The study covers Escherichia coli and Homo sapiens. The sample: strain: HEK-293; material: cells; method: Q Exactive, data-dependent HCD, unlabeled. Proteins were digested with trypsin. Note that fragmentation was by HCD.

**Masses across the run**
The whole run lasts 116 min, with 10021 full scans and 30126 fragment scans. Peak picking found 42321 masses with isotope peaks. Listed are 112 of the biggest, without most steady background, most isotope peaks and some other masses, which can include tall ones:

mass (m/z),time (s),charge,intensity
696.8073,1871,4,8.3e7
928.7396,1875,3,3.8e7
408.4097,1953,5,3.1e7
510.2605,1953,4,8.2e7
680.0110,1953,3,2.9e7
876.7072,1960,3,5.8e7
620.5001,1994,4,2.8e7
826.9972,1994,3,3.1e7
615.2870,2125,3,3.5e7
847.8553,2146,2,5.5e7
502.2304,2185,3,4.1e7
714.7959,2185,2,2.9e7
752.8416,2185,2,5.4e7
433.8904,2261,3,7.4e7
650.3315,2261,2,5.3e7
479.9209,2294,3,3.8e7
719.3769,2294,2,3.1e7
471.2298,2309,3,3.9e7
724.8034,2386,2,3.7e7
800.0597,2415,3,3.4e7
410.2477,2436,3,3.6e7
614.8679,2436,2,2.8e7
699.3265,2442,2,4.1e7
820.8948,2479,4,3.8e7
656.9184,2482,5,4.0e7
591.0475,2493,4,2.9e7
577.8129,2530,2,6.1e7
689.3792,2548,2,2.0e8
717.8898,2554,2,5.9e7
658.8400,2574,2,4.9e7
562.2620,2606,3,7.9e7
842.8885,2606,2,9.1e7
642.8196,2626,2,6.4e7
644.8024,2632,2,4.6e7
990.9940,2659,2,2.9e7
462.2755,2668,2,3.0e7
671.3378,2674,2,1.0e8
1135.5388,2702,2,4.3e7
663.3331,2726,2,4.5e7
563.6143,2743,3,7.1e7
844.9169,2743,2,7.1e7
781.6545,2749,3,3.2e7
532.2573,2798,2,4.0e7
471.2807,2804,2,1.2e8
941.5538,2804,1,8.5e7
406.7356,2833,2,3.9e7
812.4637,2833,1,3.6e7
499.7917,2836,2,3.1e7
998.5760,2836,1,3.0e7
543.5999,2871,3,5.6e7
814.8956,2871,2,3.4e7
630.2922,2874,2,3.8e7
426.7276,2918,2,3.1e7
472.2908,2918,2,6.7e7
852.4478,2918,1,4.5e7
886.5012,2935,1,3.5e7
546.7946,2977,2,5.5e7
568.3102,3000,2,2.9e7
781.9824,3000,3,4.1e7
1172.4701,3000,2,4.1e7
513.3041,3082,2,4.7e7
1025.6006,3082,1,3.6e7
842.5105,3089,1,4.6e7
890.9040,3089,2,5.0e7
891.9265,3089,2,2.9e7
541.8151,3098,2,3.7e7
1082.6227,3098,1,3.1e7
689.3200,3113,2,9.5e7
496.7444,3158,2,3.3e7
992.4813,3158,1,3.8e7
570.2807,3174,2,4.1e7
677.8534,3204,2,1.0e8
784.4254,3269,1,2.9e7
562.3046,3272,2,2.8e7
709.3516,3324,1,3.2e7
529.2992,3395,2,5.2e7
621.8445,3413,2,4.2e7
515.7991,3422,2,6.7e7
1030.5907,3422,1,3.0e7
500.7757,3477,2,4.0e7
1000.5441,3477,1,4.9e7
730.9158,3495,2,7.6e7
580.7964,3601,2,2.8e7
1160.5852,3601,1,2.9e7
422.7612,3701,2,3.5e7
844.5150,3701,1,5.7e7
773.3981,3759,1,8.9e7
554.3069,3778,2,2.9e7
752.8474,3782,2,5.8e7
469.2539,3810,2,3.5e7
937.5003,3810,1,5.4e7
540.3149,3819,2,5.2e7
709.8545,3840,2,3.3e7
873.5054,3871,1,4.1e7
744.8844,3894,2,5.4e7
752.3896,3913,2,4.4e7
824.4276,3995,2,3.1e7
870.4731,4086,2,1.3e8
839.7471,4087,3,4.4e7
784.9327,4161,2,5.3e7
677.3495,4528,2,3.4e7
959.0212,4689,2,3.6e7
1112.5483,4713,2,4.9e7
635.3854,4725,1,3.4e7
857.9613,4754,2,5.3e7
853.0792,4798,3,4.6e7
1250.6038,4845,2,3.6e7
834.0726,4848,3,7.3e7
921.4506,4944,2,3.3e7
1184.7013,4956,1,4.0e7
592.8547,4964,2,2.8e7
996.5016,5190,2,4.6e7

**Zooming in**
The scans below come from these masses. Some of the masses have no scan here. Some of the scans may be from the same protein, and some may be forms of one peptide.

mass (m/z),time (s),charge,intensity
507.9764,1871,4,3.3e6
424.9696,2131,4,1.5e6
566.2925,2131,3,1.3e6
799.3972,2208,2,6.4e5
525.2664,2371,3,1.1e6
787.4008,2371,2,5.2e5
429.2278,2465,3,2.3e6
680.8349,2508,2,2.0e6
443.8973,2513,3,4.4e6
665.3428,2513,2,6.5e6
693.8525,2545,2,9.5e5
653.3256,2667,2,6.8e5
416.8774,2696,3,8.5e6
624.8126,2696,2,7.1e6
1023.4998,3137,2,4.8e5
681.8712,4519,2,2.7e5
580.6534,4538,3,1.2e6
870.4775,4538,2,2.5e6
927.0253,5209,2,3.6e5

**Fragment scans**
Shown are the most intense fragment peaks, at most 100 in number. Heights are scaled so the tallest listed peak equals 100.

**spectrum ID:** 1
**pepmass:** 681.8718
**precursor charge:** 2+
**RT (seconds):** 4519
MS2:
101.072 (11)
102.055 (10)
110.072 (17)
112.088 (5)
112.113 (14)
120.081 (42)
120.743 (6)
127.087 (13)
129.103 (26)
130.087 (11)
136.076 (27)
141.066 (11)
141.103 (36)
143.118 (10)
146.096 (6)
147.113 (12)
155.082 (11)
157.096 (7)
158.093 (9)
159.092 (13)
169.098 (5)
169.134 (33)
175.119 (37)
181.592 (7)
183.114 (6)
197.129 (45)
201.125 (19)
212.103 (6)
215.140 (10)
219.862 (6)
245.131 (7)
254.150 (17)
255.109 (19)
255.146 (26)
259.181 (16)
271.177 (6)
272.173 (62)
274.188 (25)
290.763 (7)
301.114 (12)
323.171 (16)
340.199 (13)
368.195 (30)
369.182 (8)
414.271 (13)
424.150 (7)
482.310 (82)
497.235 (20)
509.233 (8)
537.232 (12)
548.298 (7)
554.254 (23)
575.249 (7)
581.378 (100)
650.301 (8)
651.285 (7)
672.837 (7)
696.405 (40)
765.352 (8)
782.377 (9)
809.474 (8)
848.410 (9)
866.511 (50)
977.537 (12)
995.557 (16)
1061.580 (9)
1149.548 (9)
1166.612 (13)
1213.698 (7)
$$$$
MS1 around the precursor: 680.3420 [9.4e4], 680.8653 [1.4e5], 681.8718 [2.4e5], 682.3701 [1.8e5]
Peak labels: 102.06 -> immonium E; 112.09 -> immonium R-NH3; 112.11 -> a1; 158.09 -> y1-NH3; 169.13 -> a2; 175.12 -> y1; 197.13 -> b2; 254.15 -> b3; 255.15 -> y2-NH3; 272.17 -> y2; 301.11 -> internal GNE; 340.20 -> y6-NH3++; 368.20 -> b4; 482.31 -> y4; 497.24 -> b5; 537.23 -> b6-NH3; 554.25 -> b6; 581.38 -> y5; 696.41 -> y6; 765.35 -> b8-NH3; 782.38 -> b8; 809.47 -> y7; 866.51 -> y8; 977.54 -> y9-H2O; 995.56 -> y9; 1166.61 -> y11
Interpretation: (+26)-IGGNEGIDVPIPR (prob. 90%)
Protein: Far upstream element-binding protein 1 (FUBP1, Q96AE4, Homo sapiens)

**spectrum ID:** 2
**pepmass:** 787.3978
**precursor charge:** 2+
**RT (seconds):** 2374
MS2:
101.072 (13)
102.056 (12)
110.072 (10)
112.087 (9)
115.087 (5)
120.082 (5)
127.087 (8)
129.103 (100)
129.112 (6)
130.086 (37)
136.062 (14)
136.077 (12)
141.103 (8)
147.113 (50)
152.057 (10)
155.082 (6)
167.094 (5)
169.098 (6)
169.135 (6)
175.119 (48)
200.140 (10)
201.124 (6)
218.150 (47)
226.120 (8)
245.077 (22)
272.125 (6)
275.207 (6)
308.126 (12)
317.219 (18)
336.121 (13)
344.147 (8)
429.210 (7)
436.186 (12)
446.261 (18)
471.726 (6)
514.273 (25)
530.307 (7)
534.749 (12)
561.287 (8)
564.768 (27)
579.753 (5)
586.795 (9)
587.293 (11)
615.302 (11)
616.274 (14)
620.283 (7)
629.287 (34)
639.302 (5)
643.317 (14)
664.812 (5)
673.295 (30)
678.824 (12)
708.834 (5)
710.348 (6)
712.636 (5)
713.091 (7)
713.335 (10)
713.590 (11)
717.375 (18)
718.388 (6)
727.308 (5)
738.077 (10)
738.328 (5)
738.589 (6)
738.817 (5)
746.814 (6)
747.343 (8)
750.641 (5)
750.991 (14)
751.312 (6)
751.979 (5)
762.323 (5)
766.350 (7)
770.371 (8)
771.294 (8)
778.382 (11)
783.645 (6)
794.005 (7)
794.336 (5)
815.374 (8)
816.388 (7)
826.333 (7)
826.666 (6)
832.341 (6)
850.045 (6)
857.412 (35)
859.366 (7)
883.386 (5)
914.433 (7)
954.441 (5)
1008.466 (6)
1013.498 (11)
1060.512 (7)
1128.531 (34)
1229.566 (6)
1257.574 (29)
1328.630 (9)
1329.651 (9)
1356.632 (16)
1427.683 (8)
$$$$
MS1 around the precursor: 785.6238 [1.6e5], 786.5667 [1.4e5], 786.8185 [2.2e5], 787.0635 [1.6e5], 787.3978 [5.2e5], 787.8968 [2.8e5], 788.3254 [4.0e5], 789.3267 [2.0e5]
Peak labels: 102.06 -> immonium E; 112.09 -> immonium R-NH3; 129.10 -> y1-H2O; 129.11 -> immonium R; 130.09 -> y1-NH3; 147.11 -> y1; 200.14 -> y2-H2O; 201.12 -> y2-NH3; 218.15 -> y2; 245.08 -> internal DE; 272.13 -> internal VDG; 317.22 -> y3; 344.15 -> internal DEV; 429.21 -> b7++; 446.26 -> y4; 514.27 -> b4; 561.29 -> y5; 564.77 -> b10++; 620.28 -> b11-H2O++; 629.29 -> b11++; 643.32 -> b5; 678.82 -> b12++; 717.38 -> y7; 778.38 -> parent-H2O++; 815.37 -> y8-NH3; 857.41 -> b7; 914.43 -> b8; 1013.50 -> b9; 1060.51 -> y10; 1128.53 -> b10; 1257.57 -> b11; 1356.63 -> b12; 1427.68 -> b13
Interpretation: (cam)-RKGDEVDGVDEVAK (prob. 45%); else RK(cam)GDEVDGVDEVAK (prob. 20%); else RKGD(cam)EVDGVDEVAK (prob. 5%)
These differ only in where the modification sits.
Protein: Poly [ADP-ribose] polymerase 1 (PARP1, P09874, Homo sapiens), if the peptide is right

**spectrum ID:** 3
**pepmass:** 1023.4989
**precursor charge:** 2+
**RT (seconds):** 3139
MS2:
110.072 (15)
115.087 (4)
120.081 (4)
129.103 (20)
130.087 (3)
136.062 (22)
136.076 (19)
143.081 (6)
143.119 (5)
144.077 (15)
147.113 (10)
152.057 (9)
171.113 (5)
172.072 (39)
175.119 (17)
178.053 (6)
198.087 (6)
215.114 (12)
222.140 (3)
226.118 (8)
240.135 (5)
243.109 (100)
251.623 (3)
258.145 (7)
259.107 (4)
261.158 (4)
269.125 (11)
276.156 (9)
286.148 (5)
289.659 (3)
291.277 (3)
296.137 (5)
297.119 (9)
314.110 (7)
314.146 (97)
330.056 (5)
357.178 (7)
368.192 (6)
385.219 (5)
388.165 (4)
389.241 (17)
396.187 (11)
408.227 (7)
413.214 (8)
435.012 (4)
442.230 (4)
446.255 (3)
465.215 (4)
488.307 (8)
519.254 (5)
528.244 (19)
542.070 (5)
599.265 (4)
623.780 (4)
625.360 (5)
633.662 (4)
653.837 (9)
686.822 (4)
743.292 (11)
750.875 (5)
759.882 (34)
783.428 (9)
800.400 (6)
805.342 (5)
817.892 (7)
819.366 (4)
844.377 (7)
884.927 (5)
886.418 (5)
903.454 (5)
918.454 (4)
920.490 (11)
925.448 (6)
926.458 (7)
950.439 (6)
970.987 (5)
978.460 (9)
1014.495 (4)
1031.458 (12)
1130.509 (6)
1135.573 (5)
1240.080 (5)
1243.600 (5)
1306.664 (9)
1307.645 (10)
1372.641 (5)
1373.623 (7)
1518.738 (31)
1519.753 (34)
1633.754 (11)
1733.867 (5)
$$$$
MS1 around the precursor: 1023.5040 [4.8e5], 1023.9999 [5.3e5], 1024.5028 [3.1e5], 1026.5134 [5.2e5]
Peak labels: 110.07 -> immonium H; 115.09 -> internal AA-CO; 129.10 -> y1-H2O; 130.09 -> y1-NH3; 143.08 -> internal AA; 143.12 -> internal AV-CO; 144.08 -> a2; 147.11 -> y1; 171.11 -> internal AV; 172.07 -> b2; 215.11 -> a3; 243.11 -> b3; 258.15 -> y2-H2O; 276.16 -> y2; 286.15 -> a4; 296.14 -> b4-H2O; 314.15 -> b4; 357.18 -> internal AAVD; 385.22 -> a5; 389.24 -> y3; 413.21 -> b5; 488.31 -> y4; 528.24 -> b6; 599.27 -> internal PDSGLE; 625.36 -> y5; 653.84 -> y12++; 750.88 -> y14-H2O++; 759.88 -> y14++; 783.43 -> y7; 903.45 -> y8-NH3; 920.49 -> y8; 950.44 -> b19++; 1014.50 -> parent-H2O++; 1306.66 -> y12; 1518.74 -> y14; 1519.75 -> y14 13C; 1633.75 -> y15
Interpretation: (cam)-GGAAVDPDSGLEHSAHVLEK (prob. 70%)
Protein: Poly [ADP-ribose] polymerase 1 (PARP1, P09874, Homo sapiens), if the peptide is right

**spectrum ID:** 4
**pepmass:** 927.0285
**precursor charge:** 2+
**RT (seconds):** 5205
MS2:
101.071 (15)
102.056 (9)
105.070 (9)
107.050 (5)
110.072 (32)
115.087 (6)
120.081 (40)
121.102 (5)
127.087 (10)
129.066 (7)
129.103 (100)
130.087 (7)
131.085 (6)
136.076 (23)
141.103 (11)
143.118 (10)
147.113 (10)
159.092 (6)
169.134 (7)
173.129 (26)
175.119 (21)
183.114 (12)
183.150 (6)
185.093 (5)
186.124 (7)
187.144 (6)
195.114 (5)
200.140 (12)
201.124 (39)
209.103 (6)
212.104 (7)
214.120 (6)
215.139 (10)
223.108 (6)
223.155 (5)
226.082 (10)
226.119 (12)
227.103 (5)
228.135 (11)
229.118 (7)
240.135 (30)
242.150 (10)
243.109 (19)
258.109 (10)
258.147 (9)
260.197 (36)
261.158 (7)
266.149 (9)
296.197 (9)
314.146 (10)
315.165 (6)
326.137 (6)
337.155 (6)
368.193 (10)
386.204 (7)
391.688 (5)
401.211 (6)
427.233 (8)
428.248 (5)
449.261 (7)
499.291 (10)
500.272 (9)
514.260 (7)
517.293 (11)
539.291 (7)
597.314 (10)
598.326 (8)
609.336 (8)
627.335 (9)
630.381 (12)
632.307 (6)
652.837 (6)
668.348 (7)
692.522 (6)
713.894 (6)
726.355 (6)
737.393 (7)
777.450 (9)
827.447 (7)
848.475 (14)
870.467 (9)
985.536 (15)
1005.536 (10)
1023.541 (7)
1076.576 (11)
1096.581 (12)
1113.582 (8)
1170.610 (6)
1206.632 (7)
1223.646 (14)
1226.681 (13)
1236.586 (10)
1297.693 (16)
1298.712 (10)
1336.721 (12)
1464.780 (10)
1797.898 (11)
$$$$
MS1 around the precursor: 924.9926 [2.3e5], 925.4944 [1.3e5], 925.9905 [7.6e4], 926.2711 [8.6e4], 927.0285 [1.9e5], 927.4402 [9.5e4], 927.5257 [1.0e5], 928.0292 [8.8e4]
Peak labels: 101.07 -> immonium Q; 110.07 -> immonium H; 120.08 -> immonium F; 173.13 -> a2; 183.11 -> b2-H2O; 201.12 -> b2; 260.20 -> y2; 296.20 -> b3-H2O; 315.17 -> internal SIN; 428.25 -> b4; 499.29 -> y4-H2O; 500.27 -> y4-NH3; 517.29 -> y4; 609.34 -> b6-H2O; 627.34 -> b6; 630.38 -> y5; 777.45 -> y6; 848.48 -> y7; 870.47 -> y15++; 985.54 -> y8; 1005.54 -> b9; 1076.58 -> b10; 1096.58 -> y9-NH3; 1113.58 -> y9; 1206.63 -> b11-NH3; 1223.65 -> b11; 1226.68 -> y10; 1297.69 -> y11; 1336.72 -> b12; 1464.78 -> b13
Interpretation: ISINQALQHAFIQEKI (prob. 90%)
Protein: Serine/threonine-protein kinase PRP4 homolog (PRP4K, Q13523, Homo sapiens)

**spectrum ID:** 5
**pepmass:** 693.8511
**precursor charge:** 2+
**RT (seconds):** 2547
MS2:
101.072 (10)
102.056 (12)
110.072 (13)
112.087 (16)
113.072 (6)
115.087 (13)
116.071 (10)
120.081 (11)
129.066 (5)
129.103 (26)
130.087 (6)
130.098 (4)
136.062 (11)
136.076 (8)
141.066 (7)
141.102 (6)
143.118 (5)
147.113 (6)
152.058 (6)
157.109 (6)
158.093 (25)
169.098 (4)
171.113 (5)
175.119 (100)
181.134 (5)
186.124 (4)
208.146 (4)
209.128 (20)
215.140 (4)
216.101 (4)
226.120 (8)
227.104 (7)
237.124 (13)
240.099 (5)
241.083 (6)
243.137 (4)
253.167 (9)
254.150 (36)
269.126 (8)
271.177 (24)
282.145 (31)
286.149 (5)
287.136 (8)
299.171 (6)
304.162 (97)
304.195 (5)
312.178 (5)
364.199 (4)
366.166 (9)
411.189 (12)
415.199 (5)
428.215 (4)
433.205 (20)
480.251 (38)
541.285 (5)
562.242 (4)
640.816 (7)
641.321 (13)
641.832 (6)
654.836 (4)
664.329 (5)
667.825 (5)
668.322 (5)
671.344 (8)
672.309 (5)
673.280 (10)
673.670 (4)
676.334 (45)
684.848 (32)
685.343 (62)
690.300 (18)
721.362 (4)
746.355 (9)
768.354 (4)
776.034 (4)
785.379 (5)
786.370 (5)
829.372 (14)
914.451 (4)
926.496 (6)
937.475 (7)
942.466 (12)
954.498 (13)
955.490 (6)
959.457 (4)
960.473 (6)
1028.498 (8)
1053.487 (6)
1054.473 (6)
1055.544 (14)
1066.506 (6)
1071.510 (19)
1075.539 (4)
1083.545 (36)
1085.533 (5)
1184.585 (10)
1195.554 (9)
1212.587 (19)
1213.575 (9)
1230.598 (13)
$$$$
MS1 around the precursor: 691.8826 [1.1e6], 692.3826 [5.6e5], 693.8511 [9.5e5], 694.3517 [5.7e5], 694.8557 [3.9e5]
Peak labels: 101.07 -> immonium Q; 102.06 -> immonium E; 112.09 -> immonium R-NH3; 157.11 -> y1-H2O; 158.09 -> a1; 175.12 -> y1; 215.14 -> internal LE-CO; 243.14 -> internal LE; 271.18 -> a2; 282.15 -> b2-NH3; 286.15 -> y2-H2O; 287.14 -> y2-NH3; 299.17 -> b2; 304.16 -> y2; 411.19 -> b3-NH3; 415.20 -> y3-H2O; 428.22 -> b3; 433.21 -> y3; 480.25 -> y7++; 562.24 -> y4; 673.28 -> y5-NH3; 684.85 -> parent-H2O++; 685.34 -> parent-NH3++; 690.30 -> y5; 829.37 -> y6-NH3; 937.48 -> b7-NH3; 942.47 -> y7-NH3; 954.50 -> b7; 1055.54 -> a8; 1066.51 -> b8-NH3; 1071.51 -> y8-NH3; 1083.55 -> b8; 1184.59 -> y9-NH3; 1195.55 -> b9-NH3; 1212.59 -> b9
Interpretation: (cam)-QLELRQEEER (prob. 55%)
Protein: Non-POU domain-containing octamer-binding protein (NONO, Q15233, Homo sapiens), if the peptide is right

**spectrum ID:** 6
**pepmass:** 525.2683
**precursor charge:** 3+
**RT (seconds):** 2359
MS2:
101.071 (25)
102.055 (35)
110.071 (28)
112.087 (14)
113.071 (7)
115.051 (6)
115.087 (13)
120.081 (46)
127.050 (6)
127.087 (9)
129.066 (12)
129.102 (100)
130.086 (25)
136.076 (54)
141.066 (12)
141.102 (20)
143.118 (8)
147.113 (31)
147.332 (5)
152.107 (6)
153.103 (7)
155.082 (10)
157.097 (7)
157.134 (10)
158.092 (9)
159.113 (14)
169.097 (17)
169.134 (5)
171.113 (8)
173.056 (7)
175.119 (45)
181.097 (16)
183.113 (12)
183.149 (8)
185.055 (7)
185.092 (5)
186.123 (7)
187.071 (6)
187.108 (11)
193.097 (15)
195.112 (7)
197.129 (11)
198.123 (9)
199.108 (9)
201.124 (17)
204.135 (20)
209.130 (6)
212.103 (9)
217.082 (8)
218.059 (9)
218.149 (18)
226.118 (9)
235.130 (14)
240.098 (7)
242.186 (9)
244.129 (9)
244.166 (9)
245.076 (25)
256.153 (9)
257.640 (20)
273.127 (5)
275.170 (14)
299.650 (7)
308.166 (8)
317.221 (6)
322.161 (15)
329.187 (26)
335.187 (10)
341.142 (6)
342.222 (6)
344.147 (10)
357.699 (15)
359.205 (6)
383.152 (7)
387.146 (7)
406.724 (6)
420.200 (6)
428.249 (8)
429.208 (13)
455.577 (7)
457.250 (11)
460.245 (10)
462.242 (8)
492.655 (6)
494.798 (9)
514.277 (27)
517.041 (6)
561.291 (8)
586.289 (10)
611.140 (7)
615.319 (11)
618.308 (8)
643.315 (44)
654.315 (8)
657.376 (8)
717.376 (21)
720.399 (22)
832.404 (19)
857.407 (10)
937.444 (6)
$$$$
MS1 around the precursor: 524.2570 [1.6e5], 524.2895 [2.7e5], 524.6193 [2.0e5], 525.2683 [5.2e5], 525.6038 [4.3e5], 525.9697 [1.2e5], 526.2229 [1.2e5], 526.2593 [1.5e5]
Peak labels: 102.06 -> immonium E; 112.09 -> immonium R-NH3; 129.10 -> y1-H2O; 130.09 -> y1-NH3; 147.11 -> y1; 159.11 -> y3++; 201.12 -> y2-NH3; 218.15 -> y2; 257.64 -> b4++; 317.22 -> y3; 322.16 -> b5++; 342.22 -> b2; 344.15 -> internal DEV; 420.20 -> b7-H2O++; 428.25 -> y4-H2O; 429.21 -> b7++; 514.28 -> b4; 561.29 -> y5; 615.32 -> a5; 643.32 -> b5; 717.38 -> y7; 832.40 -> y8; 857.41 -> b7
Interpretation: (cam)-RKGDEVDGVDEVAK (prob. 60%); else RK(cam)GDEVDGVDEVAK (prob. 10%)
These differ only in where the modification sits.
Protein: Poly [ADP-ribose] polymerase 1 (PARP1, P09874, Homo sapiens), if the peptide is right

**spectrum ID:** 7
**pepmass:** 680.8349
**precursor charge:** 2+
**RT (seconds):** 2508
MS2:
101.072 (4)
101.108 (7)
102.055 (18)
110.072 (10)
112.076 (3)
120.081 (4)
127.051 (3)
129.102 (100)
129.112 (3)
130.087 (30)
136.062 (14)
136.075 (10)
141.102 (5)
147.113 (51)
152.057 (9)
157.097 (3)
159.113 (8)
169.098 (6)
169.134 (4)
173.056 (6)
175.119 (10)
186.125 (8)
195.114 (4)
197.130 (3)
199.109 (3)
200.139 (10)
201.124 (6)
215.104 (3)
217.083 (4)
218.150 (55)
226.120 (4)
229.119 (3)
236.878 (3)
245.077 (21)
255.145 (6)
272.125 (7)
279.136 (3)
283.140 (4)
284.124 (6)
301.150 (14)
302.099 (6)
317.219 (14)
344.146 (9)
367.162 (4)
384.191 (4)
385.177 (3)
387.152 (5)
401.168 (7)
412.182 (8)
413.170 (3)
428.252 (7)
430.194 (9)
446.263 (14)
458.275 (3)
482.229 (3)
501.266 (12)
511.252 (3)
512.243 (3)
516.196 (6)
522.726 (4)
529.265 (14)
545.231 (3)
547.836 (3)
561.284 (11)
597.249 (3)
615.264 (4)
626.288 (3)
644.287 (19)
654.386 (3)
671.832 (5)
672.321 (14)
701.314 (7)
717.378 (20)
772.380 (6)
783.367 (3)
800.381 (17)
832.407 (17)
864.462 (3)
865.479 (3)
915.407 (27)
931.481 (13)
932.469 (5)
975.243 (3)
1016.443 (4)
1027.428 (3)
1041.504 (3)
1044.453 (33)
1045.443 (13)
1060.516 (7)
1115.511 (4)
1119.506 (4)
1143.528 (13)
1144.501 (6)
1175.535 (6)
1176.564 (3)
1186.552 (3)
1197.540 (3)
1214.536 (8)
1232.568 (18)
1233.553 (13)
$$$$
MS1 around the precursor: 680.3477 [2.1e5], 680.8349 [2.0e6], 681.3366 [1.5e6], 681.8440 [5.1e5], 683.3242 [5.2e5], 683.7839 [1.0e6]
Peak labels: 101.11 -> a1; 102.06 -> immonium E; 129.10 -> y1-H2O; 130.09 -> y1-NH3; 147.11 -> y1; 157.10 -> internal GV; 169.10 -> b2-NH3; 173.06 -> internal GD; 186.13 -> b2; 200.14 -> y2-H2O; 201.12 -> y2-NH3; 215.10 -> internal VD; 217.08 -> internal DE-CO; 218.15 -> y2; 229.12 -> internal EV; 245.08 -> internal DE; 272.13 -> internal VDG; 283.14 -> b3-H2O; 284.12 -> b3-NH3; 301.15 -> b3; 302.10 -> internal GDE; 317.22 -> y3; 344.15 -> internal DEV; 387.15 -> internal DGVD; 401.17 -> internal GDEV; 412.18 -> b4-H2O; 413.17 -> b4-NH3; 428.25 -> y4-H2O; 430.19 -> b4; 446.26 -> y4; 501.27 -> a5; 511.25 -> b5-H2O; 512.24 -> b5-NH3; 522.73 -> b10++; 529.27 -> b5; 561.28 -> y5; 626.29 -> b6-H2O; 644.29 -> b6; 671.83 -> parent-H2O++; 672.32 -> parent-NH3++; 701.31 -> b7; 717.38 -> y7; 772.38 -> a8; 783.37 -> b8-NH3; 800.38 -> b8; 832.41 -> y8; 915.41 -> b9; 931.48 -> y9; 1027.43 -> b10-NH3; 1044.45 -> b10; 1060.52 -> y10; 1143.53 -> b11; 1175.54 -> y11; 1197.54 -> b12-NH3; 1214.54 -> b12; 1232.57 -> y12
Interpretation: KGDEVDGVDEVAK (prob. 99%)
Protein: Poly [ADP-ribose] polymerase 1 (PARP1, P09874, Homo sapiens)

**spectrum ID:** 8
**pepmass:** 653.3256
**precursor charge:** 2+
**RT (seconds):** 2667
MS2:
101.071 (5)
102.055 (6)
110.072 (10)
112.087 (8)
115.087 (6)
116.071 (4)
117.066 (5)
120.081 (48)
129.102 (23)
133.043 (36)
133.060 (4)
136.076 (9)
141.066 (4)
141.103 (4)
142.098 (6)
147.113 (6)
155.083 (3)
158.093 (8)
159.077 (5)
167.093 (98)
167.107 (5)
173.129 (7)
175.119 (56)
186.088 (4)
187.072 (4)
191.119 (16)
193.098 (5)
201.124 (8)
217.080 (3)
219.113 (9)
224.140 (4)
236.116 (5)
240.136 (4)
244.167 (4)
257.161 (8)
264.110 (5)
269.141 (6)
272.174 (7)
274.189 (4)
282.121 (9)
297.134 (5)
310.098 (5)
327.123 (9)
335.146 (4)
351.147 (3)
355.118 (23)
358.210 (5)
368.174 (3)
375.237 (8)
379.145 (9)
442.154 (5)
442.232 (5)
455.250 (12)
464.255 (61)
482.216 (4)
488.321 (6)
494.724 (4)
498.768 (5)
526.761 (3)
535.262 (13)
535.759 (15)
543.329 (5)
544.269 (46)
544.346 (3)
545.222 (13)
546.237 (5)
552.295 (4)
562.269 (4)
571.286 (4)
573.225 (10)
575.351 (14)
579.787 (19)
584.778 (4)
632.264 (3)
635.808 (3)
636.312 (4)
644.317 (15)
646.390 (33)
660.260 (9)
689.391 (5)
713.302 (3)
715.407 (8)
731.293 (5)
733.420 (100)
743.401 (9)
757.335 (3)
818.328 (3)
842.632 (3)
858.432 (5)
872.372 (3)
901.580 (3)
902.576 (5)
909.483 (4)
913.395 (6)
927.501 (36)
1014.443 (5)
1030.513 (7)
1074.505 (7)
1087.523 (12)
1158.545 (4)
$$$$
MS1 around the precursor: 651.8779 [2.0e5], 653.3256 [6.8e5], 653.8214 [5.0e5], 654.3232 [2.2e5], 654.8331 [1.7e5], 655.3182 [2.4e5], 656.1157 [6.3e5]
Peak labels: 110.07 -> immonium H; 112.09 -> immonium R-NH3; 120.08 -> immonium F; 133.04 -> immonium C(cam); 141.07 -> internal SA-H2O; 158.09 -> y1-NH3; 159.08 -> internal SA; 173.13 -> internal SL-CO; 175.12 -> y1; 191.12 -> a2; 201.12 -> internal SL; 219.11 -> b2; 257.16 -> y2-NH3; 264.11 -> internal H(cam)S-H2O; 274.19 -> y2; 282.12 -> internal H(cam)S; 327.12 -> internal C(cam)H(cam)-CO; 351.15 -> a3; 355.12 -> internal C(cam)H(cam); 358.21 -> y3-NH3; 375.24 -> y3; 379.15 -> b3; 442.15 -> internal C(cam)H(cam)S; 455.25 -> y8-H2O++; 464.26 -> y8++; 488.32 -> y4; 535.26 -> y9-H2O++; 535.76 -> y9-NH3++; 544.27 -> y9++; 573.23 -> b4; 575.35 -> y5; 579.79 -> y10++; 632.26 -> a5; 644.32 -> parent-H2O++; 646.39 -> y6; 660.26 -> b5; 715.41 -> y7-H2O; 731.29 -> b6; 733.42 -> y7; 818.33 -> b7; 909.48 -> y8-H2O; 913.40 -> b8-H2O; 927.50 -> y8; 1014.44 -> b9-H2O; 1087.52 -> y9
Interpretation: FAC(cam)H(cam)SASLTVR (prob. 90%)
Protein: Non-POU domain-containing octamer-binding protein (NONO, Q15233, Homo sapiens)

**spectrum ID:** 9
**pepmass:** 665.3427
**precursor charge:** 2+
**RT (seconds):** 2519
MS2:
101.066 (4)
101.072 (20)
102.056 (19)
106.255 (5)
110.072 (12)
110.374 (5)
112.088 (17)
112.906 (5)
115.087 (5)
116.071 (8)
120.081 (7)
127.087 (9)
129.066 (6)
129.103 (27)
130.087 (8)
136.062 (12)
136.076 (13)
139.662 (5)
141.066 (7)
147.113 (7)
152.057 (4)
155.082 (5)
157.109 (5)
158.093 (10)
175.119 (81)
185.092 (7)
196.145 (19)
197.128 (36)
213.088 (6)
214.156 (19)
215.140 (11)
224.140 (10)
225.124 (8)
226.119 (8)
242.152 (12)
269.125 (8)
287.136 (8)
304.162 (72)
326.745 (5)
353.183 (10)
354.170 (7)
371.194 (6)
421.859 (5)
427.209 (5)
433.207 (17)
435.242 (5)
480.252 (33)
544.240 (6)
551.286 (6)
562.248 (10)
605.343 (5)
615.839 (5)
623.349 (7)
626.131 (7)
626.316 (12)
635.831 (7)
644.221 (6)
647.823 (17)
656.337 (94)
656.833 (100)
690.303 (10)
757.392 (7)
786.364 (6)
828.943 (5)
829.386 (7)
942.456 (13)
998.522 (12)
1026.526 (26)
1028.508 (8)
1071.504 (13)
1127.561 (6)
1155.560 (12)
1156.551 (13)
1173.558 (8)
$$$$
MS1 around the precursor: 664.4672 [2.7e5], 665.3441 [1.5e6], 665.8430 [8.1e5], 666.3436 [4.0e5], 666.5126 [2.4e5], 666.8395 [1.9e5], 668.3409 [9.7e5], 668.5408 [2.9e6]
Peak labels: 101.07 -> a1; 102.06 -> immonium E; 112.09 -> immonium R-NH3; 157.11 -> y1-H2O; 158.09 -> y1-NH3; 175.12 -> y1; 214.16 -> a2; 224.14 -> b2-H2O; 225.12 -> b2-NH3; 242.15 -> b2; 287.14 -> y2-NH3; 304.16 -> y2; 353.18 -> b3-H2O; 354.17 -> b3-NH3; 371.19 -> b3; 433.21 -> y3; 480.25 -> y7++; 544.24 -> y4-H2O; 562.25 -> y4; 623.35 -> b5-NH3; 656.34 -> parent-H2O++; 656.83 -> parent-NH3++; 690.30 -> y5; 829.39 -> y6-NH3; 942.46 -> y7-NH3; 1026.53 -> b8; 1071.50 -> y8-NH3; 1155.56 -> b9
Interpretation: QLELRQEEER (prob. 99%)
Protein: Non-POU domain-containing octamer-binding protein (NONO, Q15233, Homo sapiens)

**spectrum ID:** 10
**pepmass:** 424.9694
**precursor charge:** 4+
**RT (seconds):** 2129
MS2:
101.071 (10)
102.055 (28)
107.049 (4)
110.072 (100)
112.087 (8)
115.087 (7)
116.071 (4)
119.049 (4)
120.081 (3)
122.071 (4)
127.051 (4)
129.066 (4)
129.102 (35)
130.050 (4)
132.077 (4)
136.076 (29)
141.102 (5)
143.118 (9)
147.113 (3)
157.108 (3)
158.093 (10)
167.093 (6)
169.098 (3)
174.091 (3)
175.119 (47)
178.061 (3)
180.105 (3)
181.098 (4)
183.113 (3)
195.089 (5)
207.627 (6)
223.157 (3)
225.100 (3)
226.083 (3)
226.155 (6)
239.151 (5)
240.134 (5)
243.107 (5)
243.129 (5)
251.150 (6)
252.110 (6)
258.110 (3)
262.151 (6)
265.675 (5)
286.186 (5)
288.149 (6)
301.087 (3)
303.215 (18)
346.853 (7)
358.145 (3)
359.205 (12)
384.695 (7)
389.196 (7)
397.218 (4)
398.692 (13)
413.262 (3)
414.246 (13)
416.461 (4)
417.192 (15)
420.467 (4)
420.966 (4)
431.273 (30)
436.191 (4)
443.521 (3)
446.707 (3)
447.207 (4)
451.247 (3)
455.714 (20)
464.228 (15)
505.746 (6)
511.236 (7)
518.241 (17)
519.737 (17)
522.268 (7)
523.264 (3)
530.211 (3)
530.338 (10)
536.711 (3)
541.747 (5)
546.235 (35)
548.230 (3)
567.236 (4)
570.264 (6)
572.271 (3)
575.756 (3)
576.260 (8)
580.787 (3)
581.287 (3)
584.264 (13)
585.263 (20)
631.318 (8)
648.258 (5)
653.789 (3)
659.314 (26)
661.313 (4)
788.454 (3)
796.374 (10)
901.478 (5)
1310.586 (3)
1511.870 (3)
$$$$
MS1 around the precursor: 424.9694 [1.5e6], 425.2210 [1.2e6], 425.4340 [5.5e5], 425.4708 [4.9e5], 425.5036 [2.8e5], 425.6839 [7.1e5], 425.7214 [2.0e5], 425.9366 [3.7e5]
Peak labels: 101.07 -> immonium Q; 102.06 -> immonium E; 110.07 -> immonium H; 112.09 -> immonium R-NH3; 157.11 -> y1-H2O; 158.09 -> y1-NH3; 175.12 -> y1; 207.63 -> y3-NH3++; 223.16 -> internal LH-CO; 243.11 -> internal NQ; 251.15 -> internal LH; 252.11 -> internal HN; 258.11 -> internal QE; 265.68 -> y4++; 286.19 -> y2-NH3; 288.15 -> b2; 303.22 -> y2; 346.85 -> y8+++; 389.20 -> a3; 398.69 -> b6++; 413.26 -> y3-H2O; 414.25 -> y3-NH3; 417.19 -> b3; 420.47 -> parent-H2O++++; 431.27 -> y3; 446.71 -> b7-H2O++; 447.21 -> b7-NH3++; 451.25 -> y7++; 455.71 -> b7++; 511.24 -> b8-NH3++; 518.24 -> a4; 519.74 -> b8++; 530.34 -> y4; 546.24 -> b4; 575.76 -> b9-NH3++; 584.26 -> b9++; 659.31 -> b5; 796.37 -> b6; 901.48 -> y7
Interpretation: RMEELHNQEVQKR (prob. 99%)
Protein: Non-POU domain-containing octamer-binding protein (NONO, Q15233, Homo sapiens)

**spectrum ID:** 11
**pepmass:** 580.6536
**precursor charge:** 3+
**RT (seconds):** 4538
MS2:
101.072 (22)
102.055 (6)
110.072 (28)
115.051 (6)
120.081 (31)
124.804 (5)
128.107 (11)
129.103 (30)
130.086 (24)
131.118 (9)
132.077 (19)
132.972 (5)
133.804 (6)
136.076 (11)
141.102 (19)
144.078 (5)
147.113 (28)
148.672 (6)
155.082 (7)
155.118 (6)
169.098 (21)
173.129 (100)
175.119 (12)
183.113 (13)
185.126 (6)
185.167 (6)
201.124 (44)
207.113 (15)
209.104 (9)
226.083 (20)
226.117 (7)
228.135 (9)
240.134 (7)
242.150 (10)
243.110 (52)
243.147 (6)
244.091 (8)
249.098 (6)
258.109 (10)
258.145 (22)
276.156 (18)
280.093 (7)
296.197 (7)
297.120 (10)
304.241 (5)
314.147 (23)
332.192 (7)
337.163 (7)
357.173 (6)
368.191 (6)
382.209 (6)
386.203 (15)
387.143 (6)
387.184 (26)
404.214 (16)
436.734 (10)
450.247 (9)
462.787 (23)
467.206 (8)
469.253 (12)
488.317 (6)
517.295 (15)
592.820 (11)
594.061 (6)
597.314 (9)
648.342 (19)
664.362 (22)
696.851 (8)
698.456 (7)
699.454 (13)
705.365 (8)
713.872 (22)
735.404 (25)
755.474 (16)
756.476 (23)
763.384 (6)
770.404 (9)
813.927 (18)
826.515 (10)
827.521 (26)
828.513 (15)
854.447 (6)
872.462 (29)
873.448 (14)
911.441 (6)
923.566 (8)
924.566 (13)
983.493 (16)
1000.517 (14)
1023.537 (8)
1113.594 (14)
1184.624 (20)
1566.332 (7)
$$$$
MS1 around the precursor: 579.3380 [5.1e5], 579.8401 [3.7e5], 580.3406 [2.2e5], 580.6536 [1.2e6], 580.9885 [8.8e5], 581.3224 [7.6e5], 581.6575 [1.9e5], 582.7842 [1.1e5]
Relative to scan 4, the neutral mass is about 113.10 Da lighter. Recurring here: scan 4's b2. Moved by the same mass, divided by the ion's charge: that scan's y6 to 664.36 (y5 here), y10 to 1113.59 (y9 here), y15++ to 813.93 (y14++ here).
Peak labels: 101.07 -> immonium Q; 102.06 -> immonium E; 110.07 -> immonium H; 120.08 -> immonium F; 129.10 -> y1-H2O; 130.09 -> y1-NH3; 147.11 -> y1; 173.13 -> a2; 183.11 -> b2-H2O; 185.13 -> internal AL; 201.12 -> b2; 209.10 -> internal HA; 228.14 -> internal IN; 242.15 -> internal LQ; 243.11 -> internal NQ; 258.11 -> internal QE; 258.15 -> y2-H2O; 276.16 -> y2; 296.20 -> b3-H2O; 314.15 -> internal NQA; 337.16 -> internal QHA; 386.20 -> y3-H2O; 387.18 -> y3-NH3; 404.21 -> y3; 436.73 -> y7++; 450.25 -> internal ALQH; 469.25 -> internal HAFI; 517.30 -> y4; 592.82 -> y10++; 648.34 -> y11-NH3++; 664.36 -> y5; 705.37 -> y12-NH3++; 713.87 -> y12++; 735.40 -> y6; 770.40 -> y13++; 813.93 -> y14++; 854.45 -> y7-H2O; 872.46 -> y7; 983.49 -> y8-NH3; 1000.52 -> y8; 1113.59 -> y9; 1184.62 -> y10
Interpretation: ISINQALQHAFIQEK (prob. 99%)
Protein: Serine/threonine-protein kinase PRP4 homolog (PRP4K, Q13523, Homo sapiens)
Likely co-fragmented peptide: FSPAGPILSIR [z=2] - 175.12 -> y1; 488.32 -> y4; 698.46 -> y6; 755.47 -> y7; 826.52 -> y8; 923.57 -> y9

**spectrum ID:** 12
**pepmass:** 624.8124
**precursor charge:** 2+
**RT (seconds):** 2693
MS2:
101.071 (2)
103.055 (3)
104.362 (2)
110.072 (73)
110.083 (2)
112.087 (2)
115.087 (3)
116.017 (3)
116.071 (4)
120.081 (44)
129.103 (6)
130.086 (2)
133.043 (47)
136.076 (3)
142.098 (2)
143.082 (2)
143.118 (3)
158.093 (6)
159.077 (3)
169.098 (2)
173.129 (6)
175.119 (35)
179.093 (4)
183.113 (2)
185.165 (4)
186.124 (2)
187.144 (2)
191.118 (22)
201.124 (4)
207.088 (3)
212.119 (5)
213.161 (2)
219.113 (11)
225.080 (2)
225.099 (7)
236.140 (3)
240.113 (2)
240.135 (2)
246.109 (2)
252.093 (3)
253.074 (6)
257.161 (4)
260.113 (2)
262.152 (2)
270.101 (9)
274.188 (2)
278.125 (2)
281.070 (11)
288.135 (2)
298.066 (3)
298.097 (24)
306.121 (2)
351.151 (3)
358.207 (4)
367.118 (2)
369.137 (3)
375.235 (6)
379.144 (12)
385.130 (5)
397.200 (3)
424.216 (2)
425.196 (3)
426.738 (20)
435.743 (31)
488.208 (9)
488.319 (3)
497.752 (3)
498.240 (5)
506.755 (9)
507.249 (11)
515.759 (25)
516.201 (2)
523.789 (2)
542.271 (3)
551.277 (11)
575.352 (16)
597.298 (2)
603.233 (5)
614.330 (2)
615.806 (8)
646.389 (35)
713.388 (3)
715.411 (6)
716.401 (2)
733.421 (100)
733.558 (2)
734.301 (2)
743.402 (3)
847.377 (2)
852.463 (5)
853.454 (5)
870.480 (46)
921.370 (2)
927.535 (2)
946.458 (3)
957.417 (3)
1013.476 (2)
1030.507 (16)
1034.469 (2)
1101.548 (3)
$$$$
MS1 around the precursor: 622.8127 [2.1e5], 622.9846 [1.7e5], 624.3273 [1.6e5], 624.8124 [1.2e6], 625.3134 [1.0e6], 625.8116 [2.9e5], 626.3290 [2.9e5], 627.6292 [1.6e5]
Relative to scan 8, this peptide measures about 57.03 Da lighter. Recurring here: scan 8's b3, y1, y2, y3, y4, y5, y6 and y7. Moved by the same mass, divided by the ion's charge: scan 8's b4 to 516.20, b5 to 603.23, y8 to 870.48, y8++ to 435.74, y9 to 1030.51.
Peak labels: 110.07 -> immonium H; 112.09 -> immonium R-NH3; 120.08 -> immonium F; 133.04 -> immonium C(cam); 158.09 -> y1-NH3; 159.08 -> internal SA; 173.13 -> internal SL-CO; 175.12 -> y1; 183.11 -> internal SL-H2O; 191.12 -> a2; 201.12 -> internal SL; 207.09 -> internal HS-H2O; 219.11 -> b2; 225.10 -> internal HS; 246.11 -> internal SAS; 257.16 -> y2-NH3; 270.10 -> internal C(cam)H-CO; 274.19 -> y2; 298.10 -> internal C(cam)H; 351.15 -> a3; 358.21 -> y3-NH3; 367.12 -> internal C(cam)HS-H2O; 369.14 -> internal AC(cam)H; 375.24 -> y3; 379.14 -> b3; 385.13 -> internal C(cam)HS; 426.74 -> y8-H2O++; 435.74 -> y8++; 488.21 -> a4; 488.32 -> y4; 506.76 -> y9-H2O++; 507.25 -> y9-NH3++; 515.76 -> y9++; 516.20 -> b4; 542.27 -> y10-H2O++; 551.28 -> y10++; 575.35 -> y5; 603.23 -> b5; 615.81 -> parent-H2O++; 646.39 -> y6; 715.41 -> y7-H2O; 716.40 -> y7-NH3; 733.42 -> y7; 852.46 -> y8-H2O; 853.45 -> y8-NH3; 870.48 -> y8; 957.42 -> b9-H2O; 1013.48 -> y9-NH3; 1030.51 -> y9; 1101.55 -> y10
Interpretation: FAC(cam)HSASLTVR (prob. 99%)
Protein: Non-POU domain-containing octamer-binding protein (NONO, Q15233, Homo sapiens)

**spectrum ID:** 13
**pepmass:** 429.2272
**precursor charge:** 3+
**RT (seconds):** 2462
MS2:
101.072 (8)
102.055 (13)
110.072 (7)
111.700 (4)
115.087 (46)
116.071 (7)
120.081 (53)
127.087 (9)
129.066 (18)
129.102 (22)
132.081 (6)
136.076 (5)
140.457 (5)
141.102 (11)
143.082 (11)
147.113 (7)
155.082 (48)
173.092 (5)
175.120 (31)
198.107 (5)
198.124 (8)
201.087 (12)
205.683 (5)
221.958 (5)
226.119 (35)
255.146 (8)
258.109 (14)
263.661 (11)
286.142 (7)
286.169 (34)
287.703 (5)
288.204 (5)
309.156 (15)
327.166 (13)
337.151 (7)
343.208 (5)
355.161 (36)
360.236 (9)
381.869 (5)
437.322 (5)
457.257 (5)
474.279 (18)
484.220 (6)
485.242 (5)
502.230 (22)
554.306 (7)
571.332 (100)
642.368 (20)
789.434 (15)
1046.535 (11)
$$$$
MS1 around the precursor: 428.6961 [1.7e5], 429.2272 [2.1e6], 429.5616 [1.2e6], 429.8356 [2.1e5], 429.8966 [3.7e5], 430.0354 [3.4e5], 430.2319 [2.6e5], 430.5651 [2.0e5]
Peak labels: 101.07 -> internal GA-CO; 102.06 -> immonium E; 115.09 -> a2; 120.08 -> immonium F; 127.09 -> internal PG-CO; 129.07 -> internal GA; 143.08 -> b2; 155.08 -> internal PG; 173.09 -> internal AE-CO; 175.12 -> y1; 201.09 -> internal AE; 226.12 -> internal APG; 258.11 -> internal GAE; 286.17 -> y4++; 343.21 -> y2-NH3; 355.16 -> internal PGAE; 360.24 -> y2; 381.87 -> y10+++; 457.26 -> y3-NH3; 474.28 -> y3; 502.23 -> internal PGAEF; 554.31 -> y4-NH3; 571.33 -> y4; 642.37 -> y5; 789.43 -> y6; 1046.54 -> y9
Interpretation: AAPGAEFAPNK(cam)R (prob. 90%)
Protein: Non-POU domain-containing octamer-binding protein (NONO, Q15233, Homo sapiens)

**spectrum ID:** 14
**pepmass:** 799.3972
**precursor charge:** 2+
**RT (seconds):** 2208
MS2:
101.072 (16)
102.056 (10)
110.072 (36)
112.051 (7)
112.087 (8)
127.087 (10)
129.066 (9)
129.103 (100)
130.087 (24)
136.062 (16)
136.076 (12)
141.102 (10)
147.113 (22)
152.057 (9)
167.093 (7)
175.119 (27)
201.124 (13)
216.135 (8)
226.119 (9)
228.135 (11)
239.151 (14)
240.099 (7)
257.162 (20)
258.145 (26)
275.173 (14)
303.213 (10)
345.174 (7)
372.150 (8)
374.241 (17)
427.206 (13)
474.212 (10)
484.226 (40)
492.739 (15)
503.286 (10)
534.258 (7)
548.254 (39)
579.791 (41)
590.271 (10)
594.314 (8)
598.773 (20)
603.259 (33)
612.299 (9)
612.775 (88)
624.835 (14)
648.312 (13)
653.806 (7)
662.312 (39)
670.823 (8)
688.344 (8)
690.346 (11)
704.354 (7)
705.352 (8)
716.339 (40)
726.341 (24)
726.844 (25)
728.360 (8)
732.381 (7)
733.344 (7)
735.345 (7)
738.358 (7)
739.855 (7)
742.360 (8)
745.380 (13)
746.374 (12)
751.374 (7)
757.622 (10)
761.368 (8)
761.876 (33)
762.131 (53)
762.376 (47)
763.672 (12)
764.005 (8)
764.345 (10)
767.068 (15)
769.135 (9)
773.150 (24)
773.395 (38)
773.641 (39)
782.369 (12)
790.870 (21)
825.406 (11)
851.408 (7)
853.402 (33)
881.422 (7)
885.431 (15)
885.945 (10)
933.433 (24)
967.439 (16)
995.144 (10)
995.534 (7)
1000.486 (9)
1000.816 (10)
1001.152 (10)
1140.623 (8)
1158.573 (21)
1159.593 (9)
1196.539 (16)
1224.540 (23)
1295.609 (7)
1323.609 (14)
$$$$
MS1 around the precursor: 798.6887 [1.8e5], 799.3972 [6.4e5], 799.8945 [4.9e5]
Peak labels: 101.07 -> immonium Q; 102.06 -> immonium E; 110.07 -> immonium H; 112.09 -> immonium R-NH3; 129.10 -> y1-H2O; 130.09 -> y1-NH3; 147.11 -> y1; 257.16 -> y2-H2O; 258.15 -> y2-NH3; 275.17 -> y2; 345.17 -> b2; 372.15 -> internal NQE; 374.24 -> y3; 427.21 -> b6++; 474.21 -> b3; 484.23 -> b7++; 503.29 -> y4; 548.25 -> b8++; 603.26 -> b4; 612.78 -> b9++; 653.81 -> b10-NH3++; 662.31 -> b10++; 688.34 -> a5; 716.34 -> b5; 726.34 -> b11++; 726.84 -> b11++ 13C; 728.36 -> y6-NH3; 745.38 -> y6; 790.87 -> parent-NH3++; 825.41 -> a6; 853.40 -> b6; 967.44 -> b7; 995.53 -> y8; 1224.54 -> b9; 1323.61 -> b10
Interpretation: RM(cam)EELHNQEVQK (prob. 30%); else (cam)-RMEELHNQEVQK (prob. 30%); else RME(cam)ELHNQEVQK (prob. 5%)
These differ only in where the modification sits.
Protein: Non-POU domain-containing octamer-binding protein (NONO, Q15233, Homo sapiens), if the peptide is right

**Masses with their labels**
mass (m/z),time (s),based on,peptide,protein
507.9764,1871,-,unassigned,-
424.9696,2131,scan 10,RMEELHNQEVQKR,NONO
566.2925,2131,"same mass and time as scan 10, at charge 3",RMEELHNQEVQKR,NONO
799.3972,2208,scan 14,RM(cam)EELHNQEVQK (only a guess),"NONO, if the peptide is right"
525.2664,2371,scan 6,(cam)-RKGDEVDGVDEVAK (uncertain),"PARP1, if the peptide is right"
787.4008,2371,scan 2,(cam)-RKGDEVDGVDEVAK (only a guess),"PARP1, if the peptide is right"
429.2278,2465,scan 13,AAPGAEFAPNK(cam)R,NONO
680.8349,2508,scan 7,KGDEVDGVDEVAK,PARP1
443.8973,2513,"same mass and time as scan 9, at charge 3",QLELRQEEER,NONO
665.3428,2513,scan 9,QLELRQEEER,NONO
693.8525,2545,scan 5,(cam)-QLELRQEEER (uncertain),"NONO, if the peptide is right"
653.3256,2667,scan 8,FAC(cam)H(cam)SASLTVR,NONO
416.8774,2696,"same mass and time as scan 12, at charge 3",FAC(cam)HSASLTVR,NONO
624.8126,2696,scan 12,FAC(cam)HSASLTVR,NONO
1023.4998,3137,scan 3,(cam)-GGAAVDPDSGLEHSAHVLEK (uncertain),"PARP1, if the peptide is right"
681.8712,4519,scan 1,(+26)-IGGNEGIDVPIPR,FUBP1
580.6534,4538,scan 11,ISINQALQHAFIQEK,PRP4K
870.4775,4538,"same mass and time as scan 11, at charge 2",ISINQALQHAFIQEK,PRP4K
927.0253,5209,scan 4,ISINQALQHAFIQEKI,PRP4K

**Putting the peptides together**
- Scans 4 and 11: 2 peptides of Serine/threonine-protein kinase PRP4 homolog (PRP4K, Q13523, Homo sapiens). These scans cover residues 992-1007 of its 1007 residues.
- Scans 8, 9, 10, 12 and 13: 4 peptides of Non-POU domain-containing octamer-binding protein (NONO, Q15233, Homo sapiens). These scans cover residues 143-153, 325-337, 339-348 and 457-468 of its 471 residues. Scans 5 and 14 may belong here too.